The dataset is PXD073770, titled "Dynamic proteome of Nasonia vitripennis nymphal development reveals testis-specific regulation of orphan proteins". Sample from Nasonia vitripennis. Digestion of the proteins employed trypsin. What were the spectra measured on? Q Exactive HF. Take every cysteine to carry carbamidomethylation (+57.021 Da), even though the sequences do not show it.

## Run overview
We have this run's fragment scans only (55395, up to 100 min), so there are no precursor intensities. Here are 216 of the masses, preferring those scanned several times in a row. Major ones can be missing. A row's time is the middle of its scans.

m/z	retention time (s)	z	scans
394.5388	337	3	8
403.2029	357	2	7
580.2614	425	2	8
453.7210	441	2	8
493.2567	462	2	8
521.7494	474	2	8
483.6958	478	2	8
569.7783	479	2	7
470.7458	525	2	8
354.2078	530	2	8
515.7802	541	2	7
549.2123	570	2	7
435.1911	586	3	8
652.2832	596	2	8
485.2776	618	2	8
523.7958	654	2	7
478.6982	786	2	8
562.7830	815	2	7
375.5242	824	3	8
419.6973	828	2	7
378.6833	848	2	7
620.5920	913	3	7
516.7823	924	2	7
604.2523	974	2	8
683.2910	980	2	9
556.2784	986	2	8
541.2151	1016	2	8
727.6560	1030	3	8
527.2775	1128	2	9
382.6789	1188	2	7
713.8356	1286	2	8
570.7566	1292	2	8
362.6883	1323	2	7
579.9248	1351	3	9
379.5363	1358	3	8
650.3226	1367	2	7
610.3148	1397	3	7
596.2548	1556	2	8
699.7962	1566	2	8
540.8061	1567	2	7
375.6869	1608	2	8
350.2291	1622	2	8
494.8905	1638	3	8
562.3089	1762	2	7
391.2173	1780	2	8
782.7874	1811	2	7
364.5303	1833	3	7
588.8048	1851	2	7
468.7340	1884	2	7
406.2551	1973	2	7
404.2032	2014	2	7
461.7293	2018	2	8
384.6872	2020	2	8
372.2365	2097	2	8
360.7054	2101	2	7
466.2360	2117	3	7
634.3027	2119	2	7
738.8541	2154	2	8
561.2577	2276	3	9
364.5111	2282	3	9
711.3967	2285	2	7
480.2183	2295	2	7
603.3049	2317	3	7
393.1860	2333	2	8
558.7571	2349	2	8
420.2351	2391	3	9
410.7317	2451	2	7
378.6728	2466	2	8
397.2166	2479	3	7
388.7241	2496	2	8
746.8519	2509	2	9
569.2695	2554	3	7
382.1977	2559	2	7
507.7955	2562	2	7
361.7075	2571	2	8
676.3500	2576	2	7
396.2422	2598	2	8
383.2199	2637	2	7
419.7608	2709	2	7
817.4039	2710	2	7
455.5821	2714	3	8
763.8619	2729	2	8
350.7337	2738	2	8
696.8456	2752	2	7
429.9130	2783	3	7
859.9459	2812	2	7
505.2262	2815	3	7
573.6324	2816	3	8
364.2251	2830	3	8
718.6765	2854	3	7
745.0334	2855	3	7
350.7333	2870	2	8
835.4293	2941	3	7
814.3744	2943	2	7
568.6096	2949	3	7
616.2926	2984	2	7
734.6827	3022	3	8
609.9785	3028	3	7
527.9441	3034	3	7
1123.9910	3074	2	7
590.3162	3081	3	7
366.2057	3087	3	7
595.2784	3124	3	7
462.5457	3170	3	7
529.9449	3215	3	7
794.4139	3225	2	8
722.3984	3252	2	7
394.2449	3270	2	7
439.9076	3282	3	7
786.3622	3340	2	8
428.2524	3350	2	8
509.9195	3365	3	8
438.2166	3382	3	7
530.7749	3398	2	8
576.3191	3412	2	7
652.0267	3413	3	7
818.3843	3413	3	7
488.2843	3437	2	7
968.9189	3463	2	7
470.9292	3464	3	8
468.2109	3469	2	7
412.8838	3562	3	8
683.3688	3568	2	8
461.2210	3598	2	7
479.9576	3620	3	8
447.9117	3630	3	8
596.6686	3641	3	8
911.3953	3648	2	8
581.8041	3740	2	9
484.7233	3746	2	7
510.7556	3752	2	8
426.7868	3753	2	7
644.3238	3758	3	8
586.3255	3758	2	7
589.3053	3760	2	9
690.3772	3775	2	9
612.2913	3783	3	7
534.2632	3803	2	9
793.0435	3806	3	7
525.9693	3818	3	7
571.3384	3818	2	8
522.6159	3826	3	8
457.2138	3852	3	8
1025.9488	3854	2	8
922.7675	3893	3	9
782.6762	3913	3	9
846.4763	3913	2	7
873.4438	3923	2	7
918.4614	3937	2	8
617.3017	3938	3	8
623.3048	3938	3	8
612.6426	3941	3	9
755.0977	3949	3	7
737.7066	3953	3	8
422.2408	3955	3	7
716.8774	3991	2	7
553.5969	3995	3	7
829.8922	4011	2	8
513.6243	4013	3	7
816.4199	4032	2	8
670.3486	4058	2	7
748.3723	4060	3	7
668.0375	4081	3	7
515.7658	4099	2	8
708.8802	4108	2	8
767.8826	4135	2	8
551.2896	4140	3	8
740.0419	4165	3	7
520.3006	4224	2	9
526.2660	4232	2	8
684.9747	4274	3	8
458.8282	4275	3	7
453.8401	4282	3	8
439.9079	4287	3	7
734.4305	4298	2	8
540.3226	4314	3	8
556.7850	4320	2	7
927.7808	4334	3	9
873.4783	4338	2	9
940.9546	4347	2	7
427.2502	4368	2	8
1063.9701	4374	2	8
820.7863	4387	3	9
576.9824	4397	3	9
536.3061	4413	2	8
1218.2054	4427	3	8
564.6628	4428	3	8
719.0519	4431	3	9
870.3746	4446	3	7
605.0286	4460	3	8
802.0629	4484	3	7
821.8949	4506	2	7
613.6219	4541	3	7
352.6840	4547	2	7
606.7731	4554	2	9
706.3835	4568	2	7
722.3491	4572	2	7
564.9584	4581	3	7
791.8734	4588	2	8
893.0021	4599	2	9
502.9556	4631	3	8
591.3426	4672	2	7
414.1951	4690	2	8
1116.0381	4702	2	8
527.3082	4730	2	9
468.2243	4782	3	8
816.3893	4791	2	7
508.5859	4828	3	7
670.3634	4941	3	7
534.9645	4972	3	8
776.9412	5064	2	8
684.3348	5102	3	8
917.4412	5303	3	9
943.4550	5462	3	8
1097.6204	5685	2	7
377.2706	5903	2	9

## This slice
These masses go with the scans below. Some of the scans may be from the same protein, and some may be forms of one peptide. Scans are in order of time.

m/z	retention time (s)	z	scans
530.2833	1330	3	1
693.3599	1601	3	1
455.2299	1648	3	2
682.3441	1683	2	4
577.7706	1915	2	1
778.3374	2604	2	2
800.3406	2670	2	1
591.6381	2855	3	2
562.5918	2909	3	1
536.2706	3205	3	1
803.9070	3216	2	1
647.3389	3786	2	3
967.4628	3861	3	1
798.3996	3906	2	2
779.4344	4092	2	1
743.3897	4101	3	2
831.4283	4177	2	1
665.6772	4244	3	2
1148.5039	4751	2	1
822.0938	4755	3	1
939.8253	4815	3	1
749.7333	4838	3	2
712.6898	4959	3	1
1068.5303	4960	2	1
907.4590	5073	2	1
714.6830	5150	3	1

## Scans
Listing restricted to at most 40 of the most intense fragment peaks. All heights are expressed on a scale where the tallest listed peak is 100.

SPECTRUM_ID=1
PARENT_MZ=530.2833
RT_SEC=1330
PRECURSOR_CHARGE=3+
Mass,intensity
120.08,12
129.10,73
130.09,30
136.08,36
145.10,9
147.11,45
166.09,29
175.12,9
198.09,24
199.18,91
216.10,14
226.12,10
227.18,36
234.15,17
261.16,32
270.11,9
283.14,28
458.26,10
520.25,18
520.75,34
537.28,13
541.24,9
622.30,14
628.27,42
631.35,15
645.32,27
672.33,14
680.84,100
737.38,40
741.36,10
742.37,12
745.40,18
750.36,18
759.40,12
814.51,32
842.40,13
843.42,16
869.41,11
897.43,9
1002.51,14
Fragment matches: nothing assigned
Possible identities: none found

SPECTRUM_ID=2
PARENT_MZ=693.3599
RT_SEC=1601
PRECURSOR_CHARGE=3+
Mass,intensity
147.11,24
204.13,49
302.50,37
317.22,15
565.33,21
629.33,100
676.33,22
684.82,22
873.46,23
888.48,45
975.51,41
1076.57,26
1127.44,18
Fragment matches: 147.11 y1, 204.13 y2, 317.22 y3, 873.46 b8, 888.48 y9, 975.51 y10, 1076.57 y11
Possible identities:
* KKTESDALETSGEQTGVIGK (0.90)
Protein: Uncharacterized protein (A0A7M7HAU3)

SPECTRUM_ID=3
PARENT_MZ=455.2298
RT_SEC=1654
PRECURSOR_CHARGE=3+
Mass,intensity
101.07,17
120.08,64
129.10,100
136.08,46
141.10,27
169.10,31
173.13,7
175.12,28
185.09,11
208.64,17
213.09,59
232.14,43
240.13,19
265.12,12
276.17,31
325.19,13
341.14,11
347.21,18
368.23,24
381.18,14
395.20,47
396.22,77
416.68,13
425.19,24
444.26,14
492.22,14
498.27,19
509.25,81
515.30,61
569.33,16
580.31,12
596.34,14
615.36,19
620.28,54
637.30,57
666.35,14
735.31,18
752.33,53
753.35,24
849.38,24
Fragment matches: 101.07 imm(Q), 120.08 imm(F), 136.08 imm(Y), 141.10 int(AP-CO), 169.10 int(AP), 175.12 y1, 185.09 int(PD-CO), 213.09 int(PD), 232.14 y2, 240.13 int(APA), 276.17 b2, 341.14 int(PDQ), 347.21 b3, 368.23 int(KAPA), 381.18 int(PAPD), 395.20 y3, 416.68 y7-NH3++, 425.19 y7++, 444.26 b4, 492.22 y4-NH3, 498.27 b5-NH3, 509.25 y4, 515.30 b5, 620.28 y5-NH3, 637.30 y5, 735.31 y6-NH3, 752.33 y6, 849.38 y7
Possible identities:
* FKAPAPDQNYGR (0.98)
Protein: Rab GDP dissociation inhibitor (A0A7M7Q2W4)

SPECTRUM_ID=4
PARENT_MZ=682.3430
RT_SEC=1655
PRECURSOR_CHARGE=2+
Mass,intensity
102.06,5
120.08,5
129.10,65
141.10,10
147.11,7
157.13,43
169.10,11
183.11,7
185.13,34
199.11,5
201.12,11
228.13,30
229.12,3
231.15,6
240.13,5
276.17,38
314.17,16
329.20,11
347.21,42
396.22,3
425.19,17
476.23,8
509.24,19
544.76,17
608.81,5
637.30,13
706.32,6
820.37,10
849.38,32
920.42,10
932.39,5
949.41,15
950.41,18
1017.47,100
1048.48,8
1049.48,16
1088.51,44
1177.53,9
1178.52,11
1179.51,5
Same neutral mass as scan 3, at another charge and at about the same time. Recurring here: that scan's b2, b3, y4, y5, y7 and y7++.
Fragment matches: 120.08 imm(F), 141.10 int(AP-CO), 169.10 int(AP), 240.13 int(APA), 276.17 b2, 329.20 b3-H2O, 347.21 b3, 425.19 y7++, 476.23 b9-H2O++, 509.24 y4, 544.76 y10++, 637.30 y5, 849.38 y7, 920.42 y8, 1017.47 y9, 1088.51 y10
Possible identities:
* FKAPAPDQNYGR (0.99)
Protein: Rab GDP dissociation inhibitor (A0A7M7Q2W4)
Likely interfering peptide: ALEVENTEAEEK (2+), giving 147.11 y1, 185.13 b2, 314.17 b3, 706.32 y6, 820.37 y7, 949.41 y8, 1048.48 y9, 1177.53 y10

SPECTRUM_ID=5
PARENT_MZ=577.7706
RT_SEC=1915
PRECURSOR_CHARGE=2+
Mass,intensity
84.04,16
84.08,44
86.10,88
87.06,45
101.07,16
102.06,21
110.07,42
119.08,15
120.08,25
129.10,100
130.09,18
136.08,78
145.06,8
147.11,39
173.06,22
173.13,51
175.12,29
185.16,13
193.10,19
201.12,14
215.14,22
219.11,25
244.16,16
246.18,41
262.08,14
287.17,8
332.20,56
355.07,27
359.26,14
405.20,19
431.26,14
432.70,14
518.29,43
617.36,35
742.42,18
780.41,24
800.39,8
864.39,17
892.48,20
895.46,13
Fragment matches: 84.08 imm(K-NH3), 86.10 imm(L/I), 87.06 imm(N), 129.10 y1-H2O, 130.09 y1-NH3, 136.08 imm(Y), 145.06 a2, 147.11 y1, 173.06 b2, 405.20 y4, 518.29 y5, 617.36 y6, 780.41 y7, 864.39 b8, 895.46 y8
Possible identities:
* DGSDYVINGSK (0.99)
Protein: Short/branched chain specific acyl-CoA dehydrogenase, mitochondrial (A0A7M7G5K5)

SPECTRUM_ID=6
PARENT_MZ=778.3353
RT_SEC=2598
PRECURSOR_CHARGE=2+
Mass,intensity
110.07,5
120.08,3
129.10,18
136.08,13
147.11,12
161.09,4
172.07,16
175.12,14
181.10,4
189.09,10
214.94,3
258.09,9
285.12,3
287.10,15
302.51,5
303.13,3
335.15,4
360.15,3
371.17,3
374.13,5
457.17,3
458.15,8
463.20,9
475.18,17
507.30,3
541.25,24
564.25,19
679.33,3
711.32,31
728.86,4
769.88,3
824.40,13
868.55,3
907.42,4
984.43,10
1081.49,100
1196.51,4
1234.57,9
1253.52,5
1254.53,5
Fragment matches: 120.08 imm(F), 161.09 a2, 172.07 int(NG), 175.12 y1, 189.09 b2, 258.09 int(PC), 285.12 b3-H2O, 287.10 int(NGD), 335.15 y2, 360.15 b4, 371.17 int(PCL), 374.13 int(SNGD), 457.17 b5-H2O, 458.15 b5-NH3, 463.20 y3, 475.18 b5, 541.25 y8++, 564.25 y4, 711.32 y5, 824.40 y6, 984.43 y7, 1081.49 y8, 1196.51 y9, 1253.52 y10, 1254.53 y10 iso1
Possible identities:
* TSNGDPCLFTQCR (0.99)
Protein: Choline transporter-like protein (100123395, A0A7M7G8A4)

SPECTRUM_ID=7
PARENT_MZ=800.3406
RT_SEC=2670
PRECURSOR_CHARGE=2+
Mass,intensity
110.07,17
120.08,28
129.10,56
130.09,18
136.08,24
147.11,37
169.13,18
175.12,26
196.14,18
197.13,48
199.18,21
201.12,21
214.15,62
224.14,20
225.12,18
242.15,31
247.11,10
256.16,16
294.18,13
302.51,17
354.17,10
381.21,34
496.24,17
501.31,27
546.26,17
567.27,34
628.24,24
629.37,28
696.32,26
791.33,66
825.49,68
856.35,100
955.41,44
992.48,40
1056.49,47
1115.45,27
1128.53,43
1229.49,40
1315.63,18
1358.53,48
Fragment matches: 120.08 imm(F), 129.10 y1-H2O, 130.09 y1-NH3, 147.11 y1, 214.15 a2, 224.14 b2-H2O, 225.12 b2-NH3, 242.15 b2, 294.18 y2, 354.17 b3-NH3, 381.21 y3, 496.24 y4, 567.27 y5, 628.24 b5-NH3, 696.32 y6, 791.33 prec-H2O++, 856.35 y7, 955.41 y8, 1115.45 y9, 1229.49 y10, 1358.53 y11
Possible identities:
* QLENCVCEADSFK (0.99)
Protein: Choline transporter-like protein (100123395, A0A7M7G8A4)

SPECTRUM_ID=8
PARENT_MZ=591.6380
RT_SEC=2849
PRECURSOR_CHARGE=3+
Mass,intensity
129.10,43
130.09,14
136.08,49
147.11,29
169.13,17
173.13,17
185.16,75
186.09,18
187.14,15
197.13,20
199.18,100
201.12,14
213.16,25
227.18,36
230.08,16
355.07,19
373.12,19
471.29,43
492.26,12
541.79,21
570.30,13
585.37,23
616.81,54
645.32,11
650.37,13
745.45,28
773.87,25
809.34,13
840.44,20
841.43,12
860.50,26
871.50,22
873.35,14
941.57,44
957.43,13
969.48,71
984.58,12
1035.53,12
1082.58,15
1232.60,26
Fragment matches: 129.10 y1-H2O, 130.09 y1-NH3, 147.11 y1, 199.18 a2, 227.18 b2, 373.12 int(PCD), 616.81 y10++, 650.37 y5, 773.87 y13++, 860.50 y7, 1232.60 y10
Possible identities:
* LIANEPCDPIKFNNK (0.90)
Protein: Choline transporter-like protein (100123395, A0A7M7G8A4)

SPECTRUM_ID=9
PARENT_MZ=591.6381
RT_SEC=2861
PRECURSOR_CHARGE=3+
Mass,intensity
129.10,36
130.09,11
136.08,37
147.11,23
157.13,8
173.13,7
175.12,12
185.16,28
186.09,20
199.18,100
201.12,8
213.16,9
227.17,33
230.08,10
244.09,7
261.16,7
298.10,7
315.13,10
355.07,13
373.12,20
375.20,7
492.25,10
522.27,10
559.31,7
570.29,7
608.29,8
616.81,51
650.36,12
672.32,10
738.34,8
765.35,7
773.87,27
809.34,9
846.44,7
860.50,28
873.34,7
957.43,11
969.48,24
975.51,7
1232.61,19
The same precursor as scan 8 and at about the same time. Shared peaks include that scan's b2, y1, y5, y7, y10, y10++ and y13++.
Fragment matches: 129.10 y1-H2O, 130.09 y1-NH3, 147.11 y1, 186.09 int(AN), 199.18 a2, 227.17 b2, 244.09 int(NE), 261.16 y2, 315.13 int(ANE), 373.12 int(PCD), 375.20 y3, 522.27 y4, 608.29 y10-NH3++, 616.81 y10++, 650.36 y5, 672.32 y11-H2O++, 765.35 y13-NH3++, 773.87 y13++, 860.50 y7, 1232.61 y10
Possible identities:
* LIANEPCDPIKFNNK (0.99)
Protein: Choline transporter-like protein (100123395, A0A7M7G8A4)

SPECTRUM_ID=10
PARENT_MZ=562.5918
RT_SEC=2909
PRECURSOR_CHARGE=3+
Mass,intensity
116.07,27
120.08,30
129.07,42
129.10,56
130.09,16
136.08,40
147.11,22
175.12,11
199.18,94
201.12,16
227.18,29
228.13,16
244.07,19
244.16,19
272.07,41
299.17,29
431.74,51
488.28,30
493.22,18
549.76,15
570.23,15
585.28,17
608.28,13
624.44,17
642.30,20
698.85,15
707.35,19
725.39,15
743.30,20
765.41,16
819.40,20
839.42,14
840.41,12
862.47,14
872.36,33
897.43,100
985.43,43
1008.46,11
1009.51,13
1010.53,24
Fragment matches: 129.10 y1-H2O, 130.09 y1-NH3, 147.11 y1, 244.16 y2, 272.07 b2-H2O, 299.17 int(LNA), 493.22 y8++, 549.76 y9++, 570.23 b5-H2O, 585.28 y10++, 642.30 y11++, 698.85 y12++, 743.30 y6, 872.36 y7, 985.43 y8
Possible identities:
* ECLNALLEDCHSPK (0.99)
Protein: Choline transporter-like protein (100123395, A0A7M7G8A4)

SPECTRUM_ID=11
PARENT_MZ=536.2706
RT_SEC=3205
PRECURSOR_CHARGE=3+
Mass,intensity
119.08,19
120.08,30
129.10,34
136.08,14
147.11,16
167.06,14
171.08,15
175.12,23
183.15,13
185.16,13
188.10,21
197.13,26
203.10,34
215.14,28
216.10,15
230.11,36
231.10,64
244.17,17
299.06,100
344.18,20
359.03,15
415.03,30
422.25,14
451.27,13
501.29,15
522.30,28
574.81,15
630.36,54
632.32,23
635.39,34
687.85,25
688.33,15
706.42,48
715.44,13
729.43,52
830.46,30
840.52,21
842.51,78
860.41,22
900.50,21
Fragment matches: 120.08 imm(F), 136.08 imm(Y), 175.12 y1, 188.10 a2, 216.10 b2, 422.25 y7++, 451.27 y3, 522.30 y4, 574.81 y10++, 632.32 y11++, 635.39 y5, 687.85 y12-NH3++, 706.42 y6, 900.50 y8
Possible identities:
* NTQDFTGHALALYR (0.99)
Protein: Rab GDP dissociation inhibitor (A0A7M7Q2W4)
Likely interfering peptide: TELVEVNLR (2+), giving 231.10 b2, 344.18 b3, 630.36 y5, 729.43 y6, 842.51 y7

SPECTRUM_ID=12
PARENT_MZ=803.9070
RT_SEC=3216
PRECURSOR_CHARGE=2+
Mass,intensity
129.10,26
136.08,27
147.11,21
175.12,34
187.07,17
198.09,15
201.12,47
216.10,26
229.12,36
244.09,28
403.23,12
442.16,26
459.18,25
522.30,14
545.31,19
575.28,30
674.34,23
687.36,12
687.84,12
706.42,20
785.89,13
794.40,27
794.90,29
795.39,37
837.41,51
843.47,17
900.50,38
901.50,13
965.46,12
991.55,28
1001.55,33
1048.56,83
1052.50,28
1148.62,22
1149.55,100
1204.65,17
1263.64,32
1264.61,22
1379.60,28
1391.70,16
The same neutral mass as scan 11, at another charge and at about the same time. The peaks in common include that scan's b2, y1, y4, y6 and y8.
Fragment matches: 136.08 imm(Y), 175.12 y1, 198.09 b2-H2O, 216.10 b2, 442.16 b4-NH3, 459.18 b4, 522.30 y4, 687.36 y12-H2O++, 687.84 y12-NH3++, 706.42 y6, 794.90 prec-H2O++, 795.39 prec-NH3++, 843.47 y7, 900.50 y8, 1001.55 y9, 1148.62 y10, 1263.64 y11, 1391.70 y12
Possible identities:
* NTQDFTGHALALYR (0.90)
Protein: Rab GDP dissociation inhibitor (A0A7M7Q2W4)
Likely interfering peptide: VEDDPSQYEAALDR (2+), giving 229.12 b2, 403.23 y3, 545.31 y5, 674.34 y6, 837.41 y7, 965.46 y8, 1052.50 y9, 1149.55 y10, 1379.60 y12

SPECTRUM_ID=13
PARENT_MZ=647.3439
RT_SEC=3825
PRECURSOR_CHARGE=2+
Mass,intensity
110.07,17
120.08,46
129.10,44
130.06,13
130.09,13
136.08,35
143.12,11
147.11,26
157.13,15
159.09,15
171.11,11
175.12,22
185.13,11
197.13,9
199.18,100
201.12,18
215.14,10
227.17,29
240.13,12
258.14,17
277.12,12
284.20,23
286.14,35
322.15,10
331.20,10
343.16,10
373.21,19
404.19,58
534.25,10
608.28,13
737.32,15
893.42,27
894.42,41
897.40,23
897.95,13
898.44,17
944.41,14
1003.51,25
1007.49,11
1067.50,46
Fragment matches: 120.08 imm(F), 129.10 y1-H2O, 130.09 y1-NH3, 147.11 y1, 199.18 a2, 227.17 b2, 258.14 y2-H2O, 284.20 b3, 373.21 y3, 534.25 y9++, 897.40 y7, 1003.51 y9-CH4SO, 1067.50 y9
Possible identities:
* LIGLTEM(+15.99)FPEK (0.99)
Protein: Mitochondrial import receptor subunit TOM22 homolog (100113711, A0A7M7G1J2)
Likely interfering peptide: GDIIGVEGFPCK (2+), giving 286.14 b3, 404.19 y3, 608.28 y5, 893.42 y8

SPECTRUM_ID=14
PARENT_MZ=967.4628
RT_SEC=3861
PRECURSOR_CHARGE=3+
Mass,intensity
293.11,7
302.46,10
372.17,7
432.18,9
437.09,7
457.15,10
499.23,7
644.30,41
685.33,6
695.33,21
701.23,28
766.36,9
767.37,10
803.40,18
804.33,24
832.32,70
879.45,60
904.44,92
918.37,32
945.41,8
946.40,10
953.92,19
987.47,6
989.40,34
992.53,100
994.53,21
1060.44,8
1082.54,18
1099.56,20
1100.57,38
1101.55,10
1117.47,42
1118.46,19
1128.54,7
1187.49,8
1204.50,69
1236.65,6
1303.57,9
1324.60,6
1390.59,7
Fragment matches: 644.30 y5, 695.33 b7, 766.36 b8, 767.37 b8 iso1, 804.33 y6, 879.45 b9, 918.37 y7, 945.41 y19-NH3++, 953.92 y19++, 989.40 y8, 992.53 b10, 1060.44 y9, 1117.47 y10, 1204.50 y11, 1236.65 b12, 1303.57 y12, 1390.59 y13
Possible identities:
* ACLGHGVAIIPFGGGTSVSGAANCPENER picked at isotope +2 (0.99)
Protein: Alkylglycerone-phosphate synthase (A0A7M7LL74)

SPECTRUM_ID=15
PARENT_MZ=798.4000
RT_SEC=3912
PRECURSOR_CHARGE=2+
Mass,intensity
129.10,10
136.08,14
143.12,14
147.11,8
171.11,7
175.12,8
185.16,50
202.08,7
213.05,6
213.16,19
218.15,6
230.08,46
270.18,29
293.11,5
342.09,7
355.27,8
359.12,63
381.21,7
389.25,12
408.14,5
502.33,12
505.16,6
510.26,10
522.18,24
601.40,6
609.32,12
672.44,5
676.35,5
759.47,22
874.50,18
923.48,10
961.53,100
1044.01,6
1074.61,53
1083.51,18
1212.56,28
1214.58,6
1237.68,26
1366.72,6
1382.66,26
Fragment matches: 136.08 imm(Y), 143.12 int(AV-CO), 171.11 int(AV), 175.12 y1, 202.08 a2, 213.05 b2-NH3, 230.08 b2, 293.11 int(EY), 342.09 b3-NH3, 359.12 b3, 389.25 y3, 408.14 int(DEY), 502.33 y4, 505.16 b4-NH3, 522.18 b4, 601.40 y5, 672.44 y6, 759.47 y7, 874.50 y8, 961.53 y9, 1074.61 y10, 1237.68 y11, 1366.72 y12
Possible identities:
* NDEYISDSAVITIR (0.99)
Protein: Rab GDP dissociation inhibitor (A0A7M7Q2W4)
Likely interfering peptide: VIGIECSNIVEYAK (2+), giving 147.11 y1, 213.16 b2, 218.15 y2, 270.18 b3, 381.21 y3, 510.26 y4, 609.32 y5, 923.48 y8, 1083.51 y9, 1212.56 y10, 1382.66 y12

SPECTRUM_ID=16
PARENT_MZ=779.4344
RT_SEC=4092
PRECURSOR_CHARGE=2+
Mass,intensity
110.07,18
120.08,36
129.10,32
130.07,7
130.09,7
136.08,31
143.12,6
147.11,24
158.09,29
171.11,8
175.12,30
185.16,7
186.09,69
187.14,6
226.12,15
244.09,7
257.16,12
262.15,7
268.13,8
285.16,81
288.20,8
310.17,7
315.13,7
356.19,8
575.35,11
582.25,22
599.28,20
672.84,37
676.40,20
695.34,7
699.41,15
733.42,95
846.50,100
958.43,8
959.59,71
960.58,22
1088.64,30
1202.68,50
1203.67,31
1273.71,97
Fragment matches: 143.12 int(AV-CO), 158.09 a2, 171.11 int(AV), 175.12 y1, 186.09 b2, 244.09 int(NE), 257.16 a3, 268.13 b3-NH3, 285.16 b3, 315.13 int(ANE), 356.19 b4, 575.35 y5, 582.25 b6-NH3, 599.28 b6, 676.40 y6, 695.34 b7-NH3, 733.42 y7, 846.50 y8, 959.59 y9, 1088.64 y10, 1202.68 y11, 1273.71 y12
Possible identities:
* NAVANEIIGTSVLTR (0.99)
Protein: Uncharacterized protein (A0A7M7HAU3)

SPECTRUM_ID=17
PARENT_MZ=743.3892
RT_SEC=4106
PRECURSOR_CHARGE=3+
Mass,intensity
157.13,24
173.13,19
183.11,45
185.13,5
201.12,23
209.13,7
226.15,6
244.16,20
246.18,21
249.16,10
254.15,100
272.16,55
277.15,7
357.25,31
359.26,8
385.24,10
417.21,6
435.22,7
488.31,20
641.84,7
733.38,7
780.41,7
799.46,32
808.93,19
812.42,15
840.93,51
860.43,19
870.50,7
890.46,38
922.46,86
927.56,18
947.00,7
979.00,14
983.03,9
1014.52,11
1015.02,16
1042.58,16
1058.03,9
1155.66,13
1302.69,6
Fragment matches: 157.13 int(AI-CO), 173.13 a2, 183.11 b2-H2O, 185.13 int(AI), 201.12 b2, 226.15 int(KP), 244.16 a3, 246.18 y2, 249.16 int(IY-CO), 254.15 b3-H2O, 272.16 b3, 277.15 int(IY), 357.25 a4, 359.26 y3, 385.24 b4, 435.22 int(SAIY), 488.31 y4, 733.38 y12++, 799.46 y7, 808.93 y15-CH4SO++, 812.42 y14++, 840.93 y15++, 890.46 y16-CH4SO++, 922.46 y16++, 927.56 y8, 947.00 y17-CH4SO++, 979.00 y17++, 1014.52 y18++, 1015.02 y18++ iso1, 1042.58 y9, 1058.03 y19++, 1155.66 y10, 1302.69 y11
Possible identities:
* LSAIYGGTYM(+15.99)LDKPVDEIVK (0.99)
Protein: Rab GDP dissociation inhibitor (A0A7M7Q2W4)

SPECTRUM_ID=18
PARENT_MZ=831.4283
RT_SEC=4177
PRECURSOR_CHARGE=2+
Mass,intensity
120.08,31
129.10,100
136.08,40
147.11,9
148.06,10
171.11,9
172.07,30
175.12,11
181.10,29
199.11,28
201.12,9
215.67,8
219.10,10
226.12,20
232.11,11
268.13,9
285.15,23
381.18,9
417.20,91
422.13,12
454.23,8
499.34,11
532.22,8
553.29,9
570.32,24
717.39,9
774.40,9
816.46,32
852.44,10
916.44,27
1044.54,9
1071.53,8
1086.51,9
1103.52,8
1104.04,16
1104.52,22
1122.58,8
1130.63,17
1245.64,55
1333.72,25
Fragment matches: 120.08 imm(F), 148.06 y1, 219.10 y2, 226.12 b2-H2O, 417.20 y4, 454.23 b4-NH3, 532.22 y5, 553.29 b5-NH3, 570.32 b5, 717.39 b6, 816.46 b7, 1130.63 b11, 1245.64 b12
Possible identities:
* KDLNVFVGSVADPTAE (0.90)
Protein: Serpin domain-containing protein (A0A7M7G7F4)

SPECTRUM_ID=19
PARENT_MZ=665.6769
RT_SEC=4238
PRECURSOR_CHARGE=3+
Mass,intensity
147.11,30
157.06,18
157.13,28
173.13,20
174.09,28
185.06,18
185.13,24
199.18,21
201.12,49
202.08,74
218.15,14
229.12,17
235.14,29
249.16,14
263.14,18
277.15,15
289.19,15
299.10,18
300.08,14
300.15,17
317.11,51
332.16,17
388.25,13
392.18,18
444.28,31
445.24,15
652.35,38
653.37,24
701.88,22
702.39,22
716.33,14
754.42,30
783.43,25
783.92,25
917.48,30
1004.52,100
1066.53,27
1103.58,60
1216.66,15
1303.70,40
Fragment matches: 147.11 y1, 174.09 a2, 185.06 b2-NH3, 201.12 y2-NH3, 202.08 b2, 218.15 y2, 229.12 int(DI), 235.14 int(YV-CO), 249.16 int(IY-CO), 263.14 int(YV), 277.15 int(IY), 289.19 y3, 299.10 b3-H2O, 300.08 b3-NH3, 317.11 b3, 388.25 y4, 392.18 int(DIY), 652.35 y12++, 653.37 y6, 701.88 y13++, 702.39 y13++ iso1, 754.42 y7, 783.43 y14++, 917.48 y8, 1004.52 y9, 1103.58 y10, 1216.66 y11, 1303.70 y12
Possible identities:
* NSDIYVSLVSYTHQVAAK (0.99)
Protein: Rab GDP dissociation inhibitor (A0A7M7Q2W4)

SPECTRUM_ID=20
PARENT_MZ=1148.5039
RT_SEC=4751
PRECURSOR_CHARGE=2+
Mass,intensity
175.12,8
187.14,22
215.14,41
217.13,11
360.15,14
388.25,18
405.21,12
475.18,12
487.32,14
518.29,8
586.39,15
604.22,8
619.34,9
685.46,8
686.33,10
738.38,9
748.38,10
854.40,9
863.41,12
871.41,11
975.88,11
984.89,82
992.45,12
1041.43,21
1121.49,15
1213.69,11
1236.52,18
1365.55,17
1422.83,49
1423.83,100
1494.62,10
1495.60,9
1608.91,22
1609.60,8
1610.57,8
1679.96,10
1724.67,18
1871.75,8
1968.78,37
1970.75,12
Fragment matches: 175.12 y1, 187.14 a2, 215.14 b2, 360.15 int(PFD), 405.21 y3, 475.18 int(PFDD), 518.29 y4, 604.22 int(PFDDE), 619.34 y5, 748.38 y6, 863.41 y7, 975.88 y16-H2O++, 984.89 y16++, 992.45 y8, 1041.43 y17++, 1121.49 y9, 1236.52 y10, 1365.55 y11, 1494.62 y12, 1724.67 y14, 1871.75 y15, 1968.78 y16
Possible identities:
* TLLPFDDEEDEEDETLTER (0.99)
Protein: Mitochondrial import receptor subunit TOM22 homolog (100113711, A0A7M7G1J2)
Likely interfering peptide: GLVTDEAGQPIQDANVVVVGIAK (2+), giving 388.25 y4, 487.32 y5, 586.39 y6, 685.46 y7, 871.41 b9, 1422.83 y14

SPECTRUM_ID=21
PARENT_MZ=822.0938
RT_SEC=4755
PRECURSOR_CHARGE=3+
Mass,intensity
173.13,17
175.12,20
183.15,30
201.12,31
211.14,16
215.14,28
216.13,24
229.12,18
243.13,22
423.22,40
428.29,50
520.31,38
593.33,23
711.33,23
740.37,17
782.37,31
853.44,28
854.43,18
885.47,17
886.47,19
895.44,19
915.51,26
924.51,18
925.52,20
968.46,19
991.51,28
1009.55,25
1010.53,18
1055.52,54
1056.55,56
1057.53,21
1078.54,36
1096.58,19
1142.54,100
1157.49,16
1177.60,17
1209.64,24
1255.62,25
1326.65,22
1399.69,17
Fragment matches: 173.13 a2, 183.15 int(PI-CO), 201.12 b2, 211.14 int(PI), 216.13 int(SK), 229.12 int(ID), 423.22 y3, 428.29 b4, 593.33 y5, 711.33 int(PIDQQE), 740.37 y6, 853.44 y7, 968.46 y8, 991.51 y9-CH4SO, 1055.52 y9, 1078.54 y10-CH4SO, 1142.54 y10, 1209.64 b11, 1255.62 y11, 1326.65 y12
Possible identities:
* ISKVPIDQQEALSSDLM(+15.99)GIFEK (0.99)
Protein: Rab GDP dissociation inhibitor (A0A7M7Q2W4)

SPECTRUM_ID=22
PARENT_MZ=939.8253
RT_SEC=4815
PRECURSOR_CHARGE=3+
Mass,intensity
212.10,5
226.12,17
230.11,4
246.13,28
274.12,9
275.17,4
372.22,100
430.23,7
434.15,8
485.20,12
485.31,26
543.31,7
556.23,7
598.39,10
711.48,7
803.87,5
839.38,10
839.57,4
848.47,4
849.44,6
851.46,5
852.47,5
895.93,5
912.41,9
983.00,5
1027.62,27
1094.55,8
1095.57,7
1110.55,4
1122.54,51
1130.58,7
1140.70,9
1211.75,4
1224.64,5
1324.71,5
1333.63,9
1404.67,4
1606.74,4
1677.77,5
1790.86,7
Fragment matches: 212.10 int(PN), 226.12 int(PQ), 230.11 int(TQ), 246.13 a2, 274.12 b2, 275.17 y2, 372.22 y3, 430.23 int(LSTQ), 434.15 b3, 485.20 int(PNTGD), 485.31 y4, 556.23 int(PNTGDA), 598.39 y5, 711.48 y6, 803.87 b14++, 839.38 b15++, 848.47 y16++, 895.93 b16++, 912.41 b7, 1027.62 y9, 1094.55 a9, 1110.55 b20++, 1122.54 b9, 1140.70 y10, 1333.63 b11, 1606.74 b14, 1677.77 b15, 1790.86 b16
Possible identities:
* CICLLDHPIPNTGDALSTQIIIPQK (0.99)
Protein: Rab GDP dissociation inhibitor (A0A7M7Q2W4)

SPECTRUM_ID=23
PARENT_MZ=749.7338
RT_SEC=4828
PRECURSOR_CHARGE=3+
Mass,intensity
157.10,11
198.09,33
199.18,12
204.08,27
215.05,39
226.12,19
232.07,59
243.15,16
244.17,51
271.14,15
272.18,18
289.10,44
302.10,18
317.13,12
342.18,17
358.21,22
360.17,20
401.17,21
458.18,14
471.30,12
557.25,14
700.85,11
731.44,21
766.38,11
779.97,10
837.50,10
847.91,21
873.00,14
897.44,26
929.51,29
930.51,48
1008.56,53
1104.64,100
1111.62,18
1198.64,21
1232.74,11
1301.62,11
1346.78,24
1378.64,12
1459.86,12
Fragment matches: 157.10 int(GV), 204.08 a2, 232.07 b2, 243.15 int(NK), 244.17 y2, 289.10 b3, 302.10 int(DAD), 317.13 int(CGV), 358.21 y3, 401.17 int(VDAD), 471.30 y4, 731.44 y6, 779.97 y13++, 873.00 y15++, 930.51 y16++, 1008.56 y18++, 1104.64 y9, 1232.74 y10, 1346.78 y11, 1459.86 y12
Possible identities:
* ACGVDADVINKPYLFILNPK (0.99)
Protein: Choline transporter-like protein (100123395, A0A7M7G8A4)

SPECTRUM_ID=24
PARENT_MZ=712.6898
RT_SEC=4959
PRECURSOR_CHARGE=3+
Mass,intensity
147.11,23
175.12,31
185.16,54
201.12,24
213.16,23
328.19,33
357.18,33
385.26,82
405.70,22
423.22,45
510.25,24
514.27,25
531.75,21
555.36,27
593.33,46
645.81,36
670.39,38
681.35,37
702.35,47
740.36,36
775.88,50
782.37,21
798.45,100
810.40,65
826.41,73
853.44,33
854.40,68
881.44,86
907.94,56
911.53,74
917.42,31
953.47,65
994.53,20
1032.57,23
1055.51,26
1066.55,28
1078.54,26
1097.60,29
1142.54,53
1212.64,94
Relative to scan 21, this peptide measures about 328.21 Da lighter. Shared peaks include that scan's y3, y5, y6, y7, y9 and y10. Shifted by that mass: that scan's b11 to 881.44 (b8 here).
Fragment matches: 147.11 y1, 357.18 int(IDQ), 423.22 y3, 593.33 y5, 681.35 b6, 740.36 y6, 810.40 b7, 853.44 y7, 881.44 b8, 994.53 b9, 1055.51 y9, 1078.54 y10-CH4SO, 1142.54 y10
Possible identities:
* VPIDQQEALSSDLM(+15.99)GIFEK (0.98)
Protein: Rab GDP dissociation inhibitor (A0A7M7Q2W4)

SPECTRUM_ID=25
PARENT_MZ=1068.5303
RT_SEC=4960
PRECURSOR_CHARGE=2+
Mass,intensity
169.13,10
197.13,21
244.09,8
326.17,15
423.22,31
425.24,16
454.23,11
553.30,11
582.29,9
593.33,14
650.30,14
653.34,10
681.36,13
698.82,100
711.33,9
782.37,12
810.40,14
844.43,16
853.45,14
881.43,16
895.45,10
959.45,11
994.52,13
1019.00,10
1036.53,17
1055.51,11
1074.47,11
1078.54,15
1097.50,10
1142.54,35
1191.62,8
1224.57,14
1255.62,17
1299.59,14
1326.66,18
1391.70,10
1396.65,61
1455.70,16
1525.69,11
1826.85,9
Same neutral mass as scan 24, in a different charge state and at about the same time. The peaks in common include that scan's b7, b8, b9, y3, y5, y7, y9 and y10.
Fragment matches: 169.13 a2, 197.13 b2, 244.09 int(DQ), 326.17 int(PID), 423.22 y3, 425.24 b4, 454.23 int(PIDQ), 582.29 int(PIDQQ), 593.33 y5, 681.36 b6, 711.33 int(PIDQQE), 810.40 b7, 853.45 y7, 881.43 b8, 994.52 b9, 1019.00 y18++, 1036.53 prec-CH4SO++, 1055.51 y9, 1078.54 y10-CH4SO, 1142.54 y10, 1191.62 y11-CH4SO, 1255.62 y11, 1326.66 y12, 1391.70 y13-CH4SO, 1455.70 y13, 1826.85 y16
Possible identities:
* VPIDQQEALSSDLM(+15.99)GIFEK (0.99)
Protein: Rab GDP dissociation inhibitor (A0A7M7Q2W4)

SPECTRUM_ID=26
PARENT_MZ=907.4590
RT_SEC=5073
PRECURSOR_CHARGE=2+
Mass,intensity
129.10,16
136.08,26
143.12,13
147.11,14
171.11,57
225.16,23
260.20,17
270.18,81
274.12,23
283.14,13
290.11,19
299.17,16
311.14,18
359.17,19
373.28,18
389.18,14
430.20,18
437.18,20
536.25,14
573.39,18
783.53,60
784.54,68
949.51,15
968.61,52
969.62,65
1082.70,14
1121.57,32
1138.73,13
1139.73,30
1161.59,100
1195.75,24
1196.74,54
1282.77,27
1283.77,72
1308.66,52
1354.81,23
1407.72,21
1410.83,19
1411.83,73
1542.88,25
Fragment matches: 136.08 imm(Y), 290.11 b3-H2O, 389.18 b4-H2O, 949.51 y9, 1161.59 y11, 1308.66 y12, 1407.72 y13
Possible identities:
* YGSVVFPDFESGLGALR (0.90)
Protein: Alkylglycerone-phosphate synthase (A0A7M7LL74)
Likely interfering peptide: VAVMGASGGIGQPLSLLLK (2+), giving 147.11 y1, 171.11 b2, 260.20 y2, 270.18 b3, 373.28 y3, 783.53 y7, 968.61 y9, 1138.73 y11, 1195.75 y12, 1282.77 y13, 1410.83 y15

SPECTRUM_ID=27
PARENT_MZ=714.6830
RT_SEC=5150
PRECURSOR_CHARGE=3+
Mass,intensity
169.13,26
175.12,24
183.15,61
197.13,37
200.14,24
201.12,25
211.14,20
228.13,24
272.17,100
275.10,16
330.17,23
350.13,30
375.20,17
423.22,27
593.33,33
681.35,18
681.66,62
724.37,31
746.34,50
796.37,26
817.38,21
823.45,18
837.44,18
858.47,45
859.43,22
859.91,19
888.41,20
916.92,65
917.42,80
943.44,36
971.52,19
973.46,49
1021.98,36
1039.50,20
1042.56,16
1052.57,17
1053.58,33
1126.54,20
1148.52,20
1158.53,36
Compared with scan 24, the neutral mass is about 5.98 Da heavier. Shared peaks include scan 24's b6, y3 and y5. Shifted by that mass: scan 24's y10 to 1148.52.
Fragment matches: 169.13 a2, 197.13 b2, 423.22 y3, 593.33 y5, 681.35 b6, 681.66 y18+++, 724.37 y6, 837.44 y7, 916.92 y16++, 917.42 y16++ iso1, 973.46 y17++, 1021.98 y18++, 1148.52 y10
Possible identities:
* VPIDQQEALSSDLMGIFEK + a sodium ion in place of a proton (+21.982 Da) (site open) (0.90)
Protein: Rab GDP dissociation inhibitor (A0A7M7Q2W4)

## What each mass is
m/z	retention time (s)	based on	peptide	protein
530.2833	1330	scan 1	unknown	-
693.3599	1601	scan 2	KKTESDALETSGEQTGVIGK	Uncharacterized protein (A0A7M7HAU3)
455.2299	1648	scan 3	FKAPAPDQNYGR	Rab GDP dissociation inhibitor (A0A7M7Q2W4)
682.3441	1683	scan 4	FKAPAPDQNYGR	Rab GDP dissociation inhibitor (A0A7M7Q2W4)
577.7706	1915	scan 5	DGSDYVINGSK	Short/branched chain specific acyl-CoA dehydrogenase, mitochondrial (A0A7M7G5K5)
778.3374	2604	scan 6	TSNGDPCLFTQCR	Choline transporter-like protein (A0A7M7G8A4)
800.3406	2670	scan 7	QLENCVCEADSFK	Choline transporter-like protein (A0A7M7G8A4)
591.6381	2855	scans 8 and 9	LIANEPCDPIKFNNK	Choline transporter-like protein (A0A7M7G8A4)
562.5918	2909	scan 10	ECLNALLEDCHSPK	Choline transporter-like protein (A0A7M7G8A4)
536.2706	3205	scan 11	NTQDFTGHALALYR	Rab GDP dissociation inhibitor (A0A7M7Q2W4)
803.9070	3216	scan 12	NTQDFTGHALALYR	Rab GDP dissociation inhibitor (A0A7M7Q2W4)
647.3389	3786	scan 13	LIGLTEM(+15.99)FPEK	Mitochondrial import receptor subunit TOM22 homolog (A0A7M7G1J2)
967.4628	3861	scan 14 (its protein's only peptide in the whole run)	ACLGHGVAIIPFGGGTSVSGAANCPENER picked at isotope +2	Alkylglycerone-phosphate synthase (A0A7M7LL74) (rests on one peptide)
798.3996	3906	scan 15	NDEYISDSAVITIR	Rab GDP dissociation inhibitor (A0A7M7Q2W4)
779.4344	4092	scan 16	NAVANEIIGTSVLTR	Uncharacterized protein (A0A7M7HAU3)
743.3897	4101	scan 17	LSAIYGGTYM(+15.99)LDKPVDEIVK	Rab GDP dissociation inhibitor (A0A7M7Q2W4)
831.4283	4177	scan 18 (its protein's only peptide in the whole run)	KDLNVFVGSVADPTAE	Serpin domain-containing protein (A0A7M7G7F4) (rests on one peptide)
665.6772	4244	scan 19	NSDIYVSLVSYTHQVAAK	Rab GDP dissociation inhibitor (A0A7M7Q2W4)
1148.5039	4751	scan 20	TLLPFDDEEDEEDETLTER	Mitochondrial import receptor subunit TOM22 homolog (A0A7M7G1J2)
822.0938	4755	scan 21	ISKVPIDQQEALSSDLM(+15.99)GIFEK	Rab GDP dissociation inhibitor (A0A7M7Q2W4)
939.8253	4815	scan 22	CICLLDHPIPNTGDALSTQIIIPQK	Rab GDP dissociation inhibitor (A0A7M7Q2W4)
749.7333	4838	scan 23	ACGVDADVINKPYLFILNPK	Choline transporter-like protein (A0A7M7G8A4)
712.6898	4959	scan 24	VPIDQQEALSSDLM(+15.99)GIFEK	Rab GDP dissociation inhibitor (A0A7M7Q2W4)
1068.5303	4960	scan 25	VPIDQQEALSSDLM(+15.99)GIFEK	Rab GDP dissociation inhibitor (A0A7M7Q2W4)
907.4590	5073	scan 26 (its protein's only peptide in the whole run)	YGSVVFPDFESGLGALR	Alkylglycerone-phosphate synthase (A0A7M7LL74) (rests on one peptide)
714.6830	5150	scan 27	VPIDQQEALSSDLMGIFEK and a sodium ion in place of a proton (+21.982 Da), position not fixed by the fragments	Rab GDP dissociation inhibitor (A0A7M7Q2W4)

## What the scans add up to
- Scans 2 and 16: 2 peptides of Uncharacterized protein (A0A7M7HAU3). These scans cover residues 157-176 and 388-402 of its 952 residues.
- Scans 3, 4, 11, 12, 15, 17, 19, 21, 22, 24, 25 and 27: 8 peptides of Rab GDP dissociation inhibitor (A0A7M7Q2W4). These scans cover residues 56-67, 115-136, 179-206, 240-259, 299-323 and 328-345 of its 442 residues.
- Scans 6, 7, 8, 9, 10 and 23: 5 peptides of Choline transporter-like protein (100123395, A0A7M7G8A4). These scans cover residues 70-103, 360-387 and 390-402 of its 662 residues.
- Scans 13 and 20: 2 peptides of Mitochondrial import receptor subunit TOM22 homolog (100113711, A0A7M7G1J2). These scans cover residues 27-56 of its 141 residues.
- Scans 14 and 26: 2 peptides of Alkylglycerone-phosphate synthase (A0A7M7LL74). These scans cover residues 160-188 and 331-347 of its 605 residues.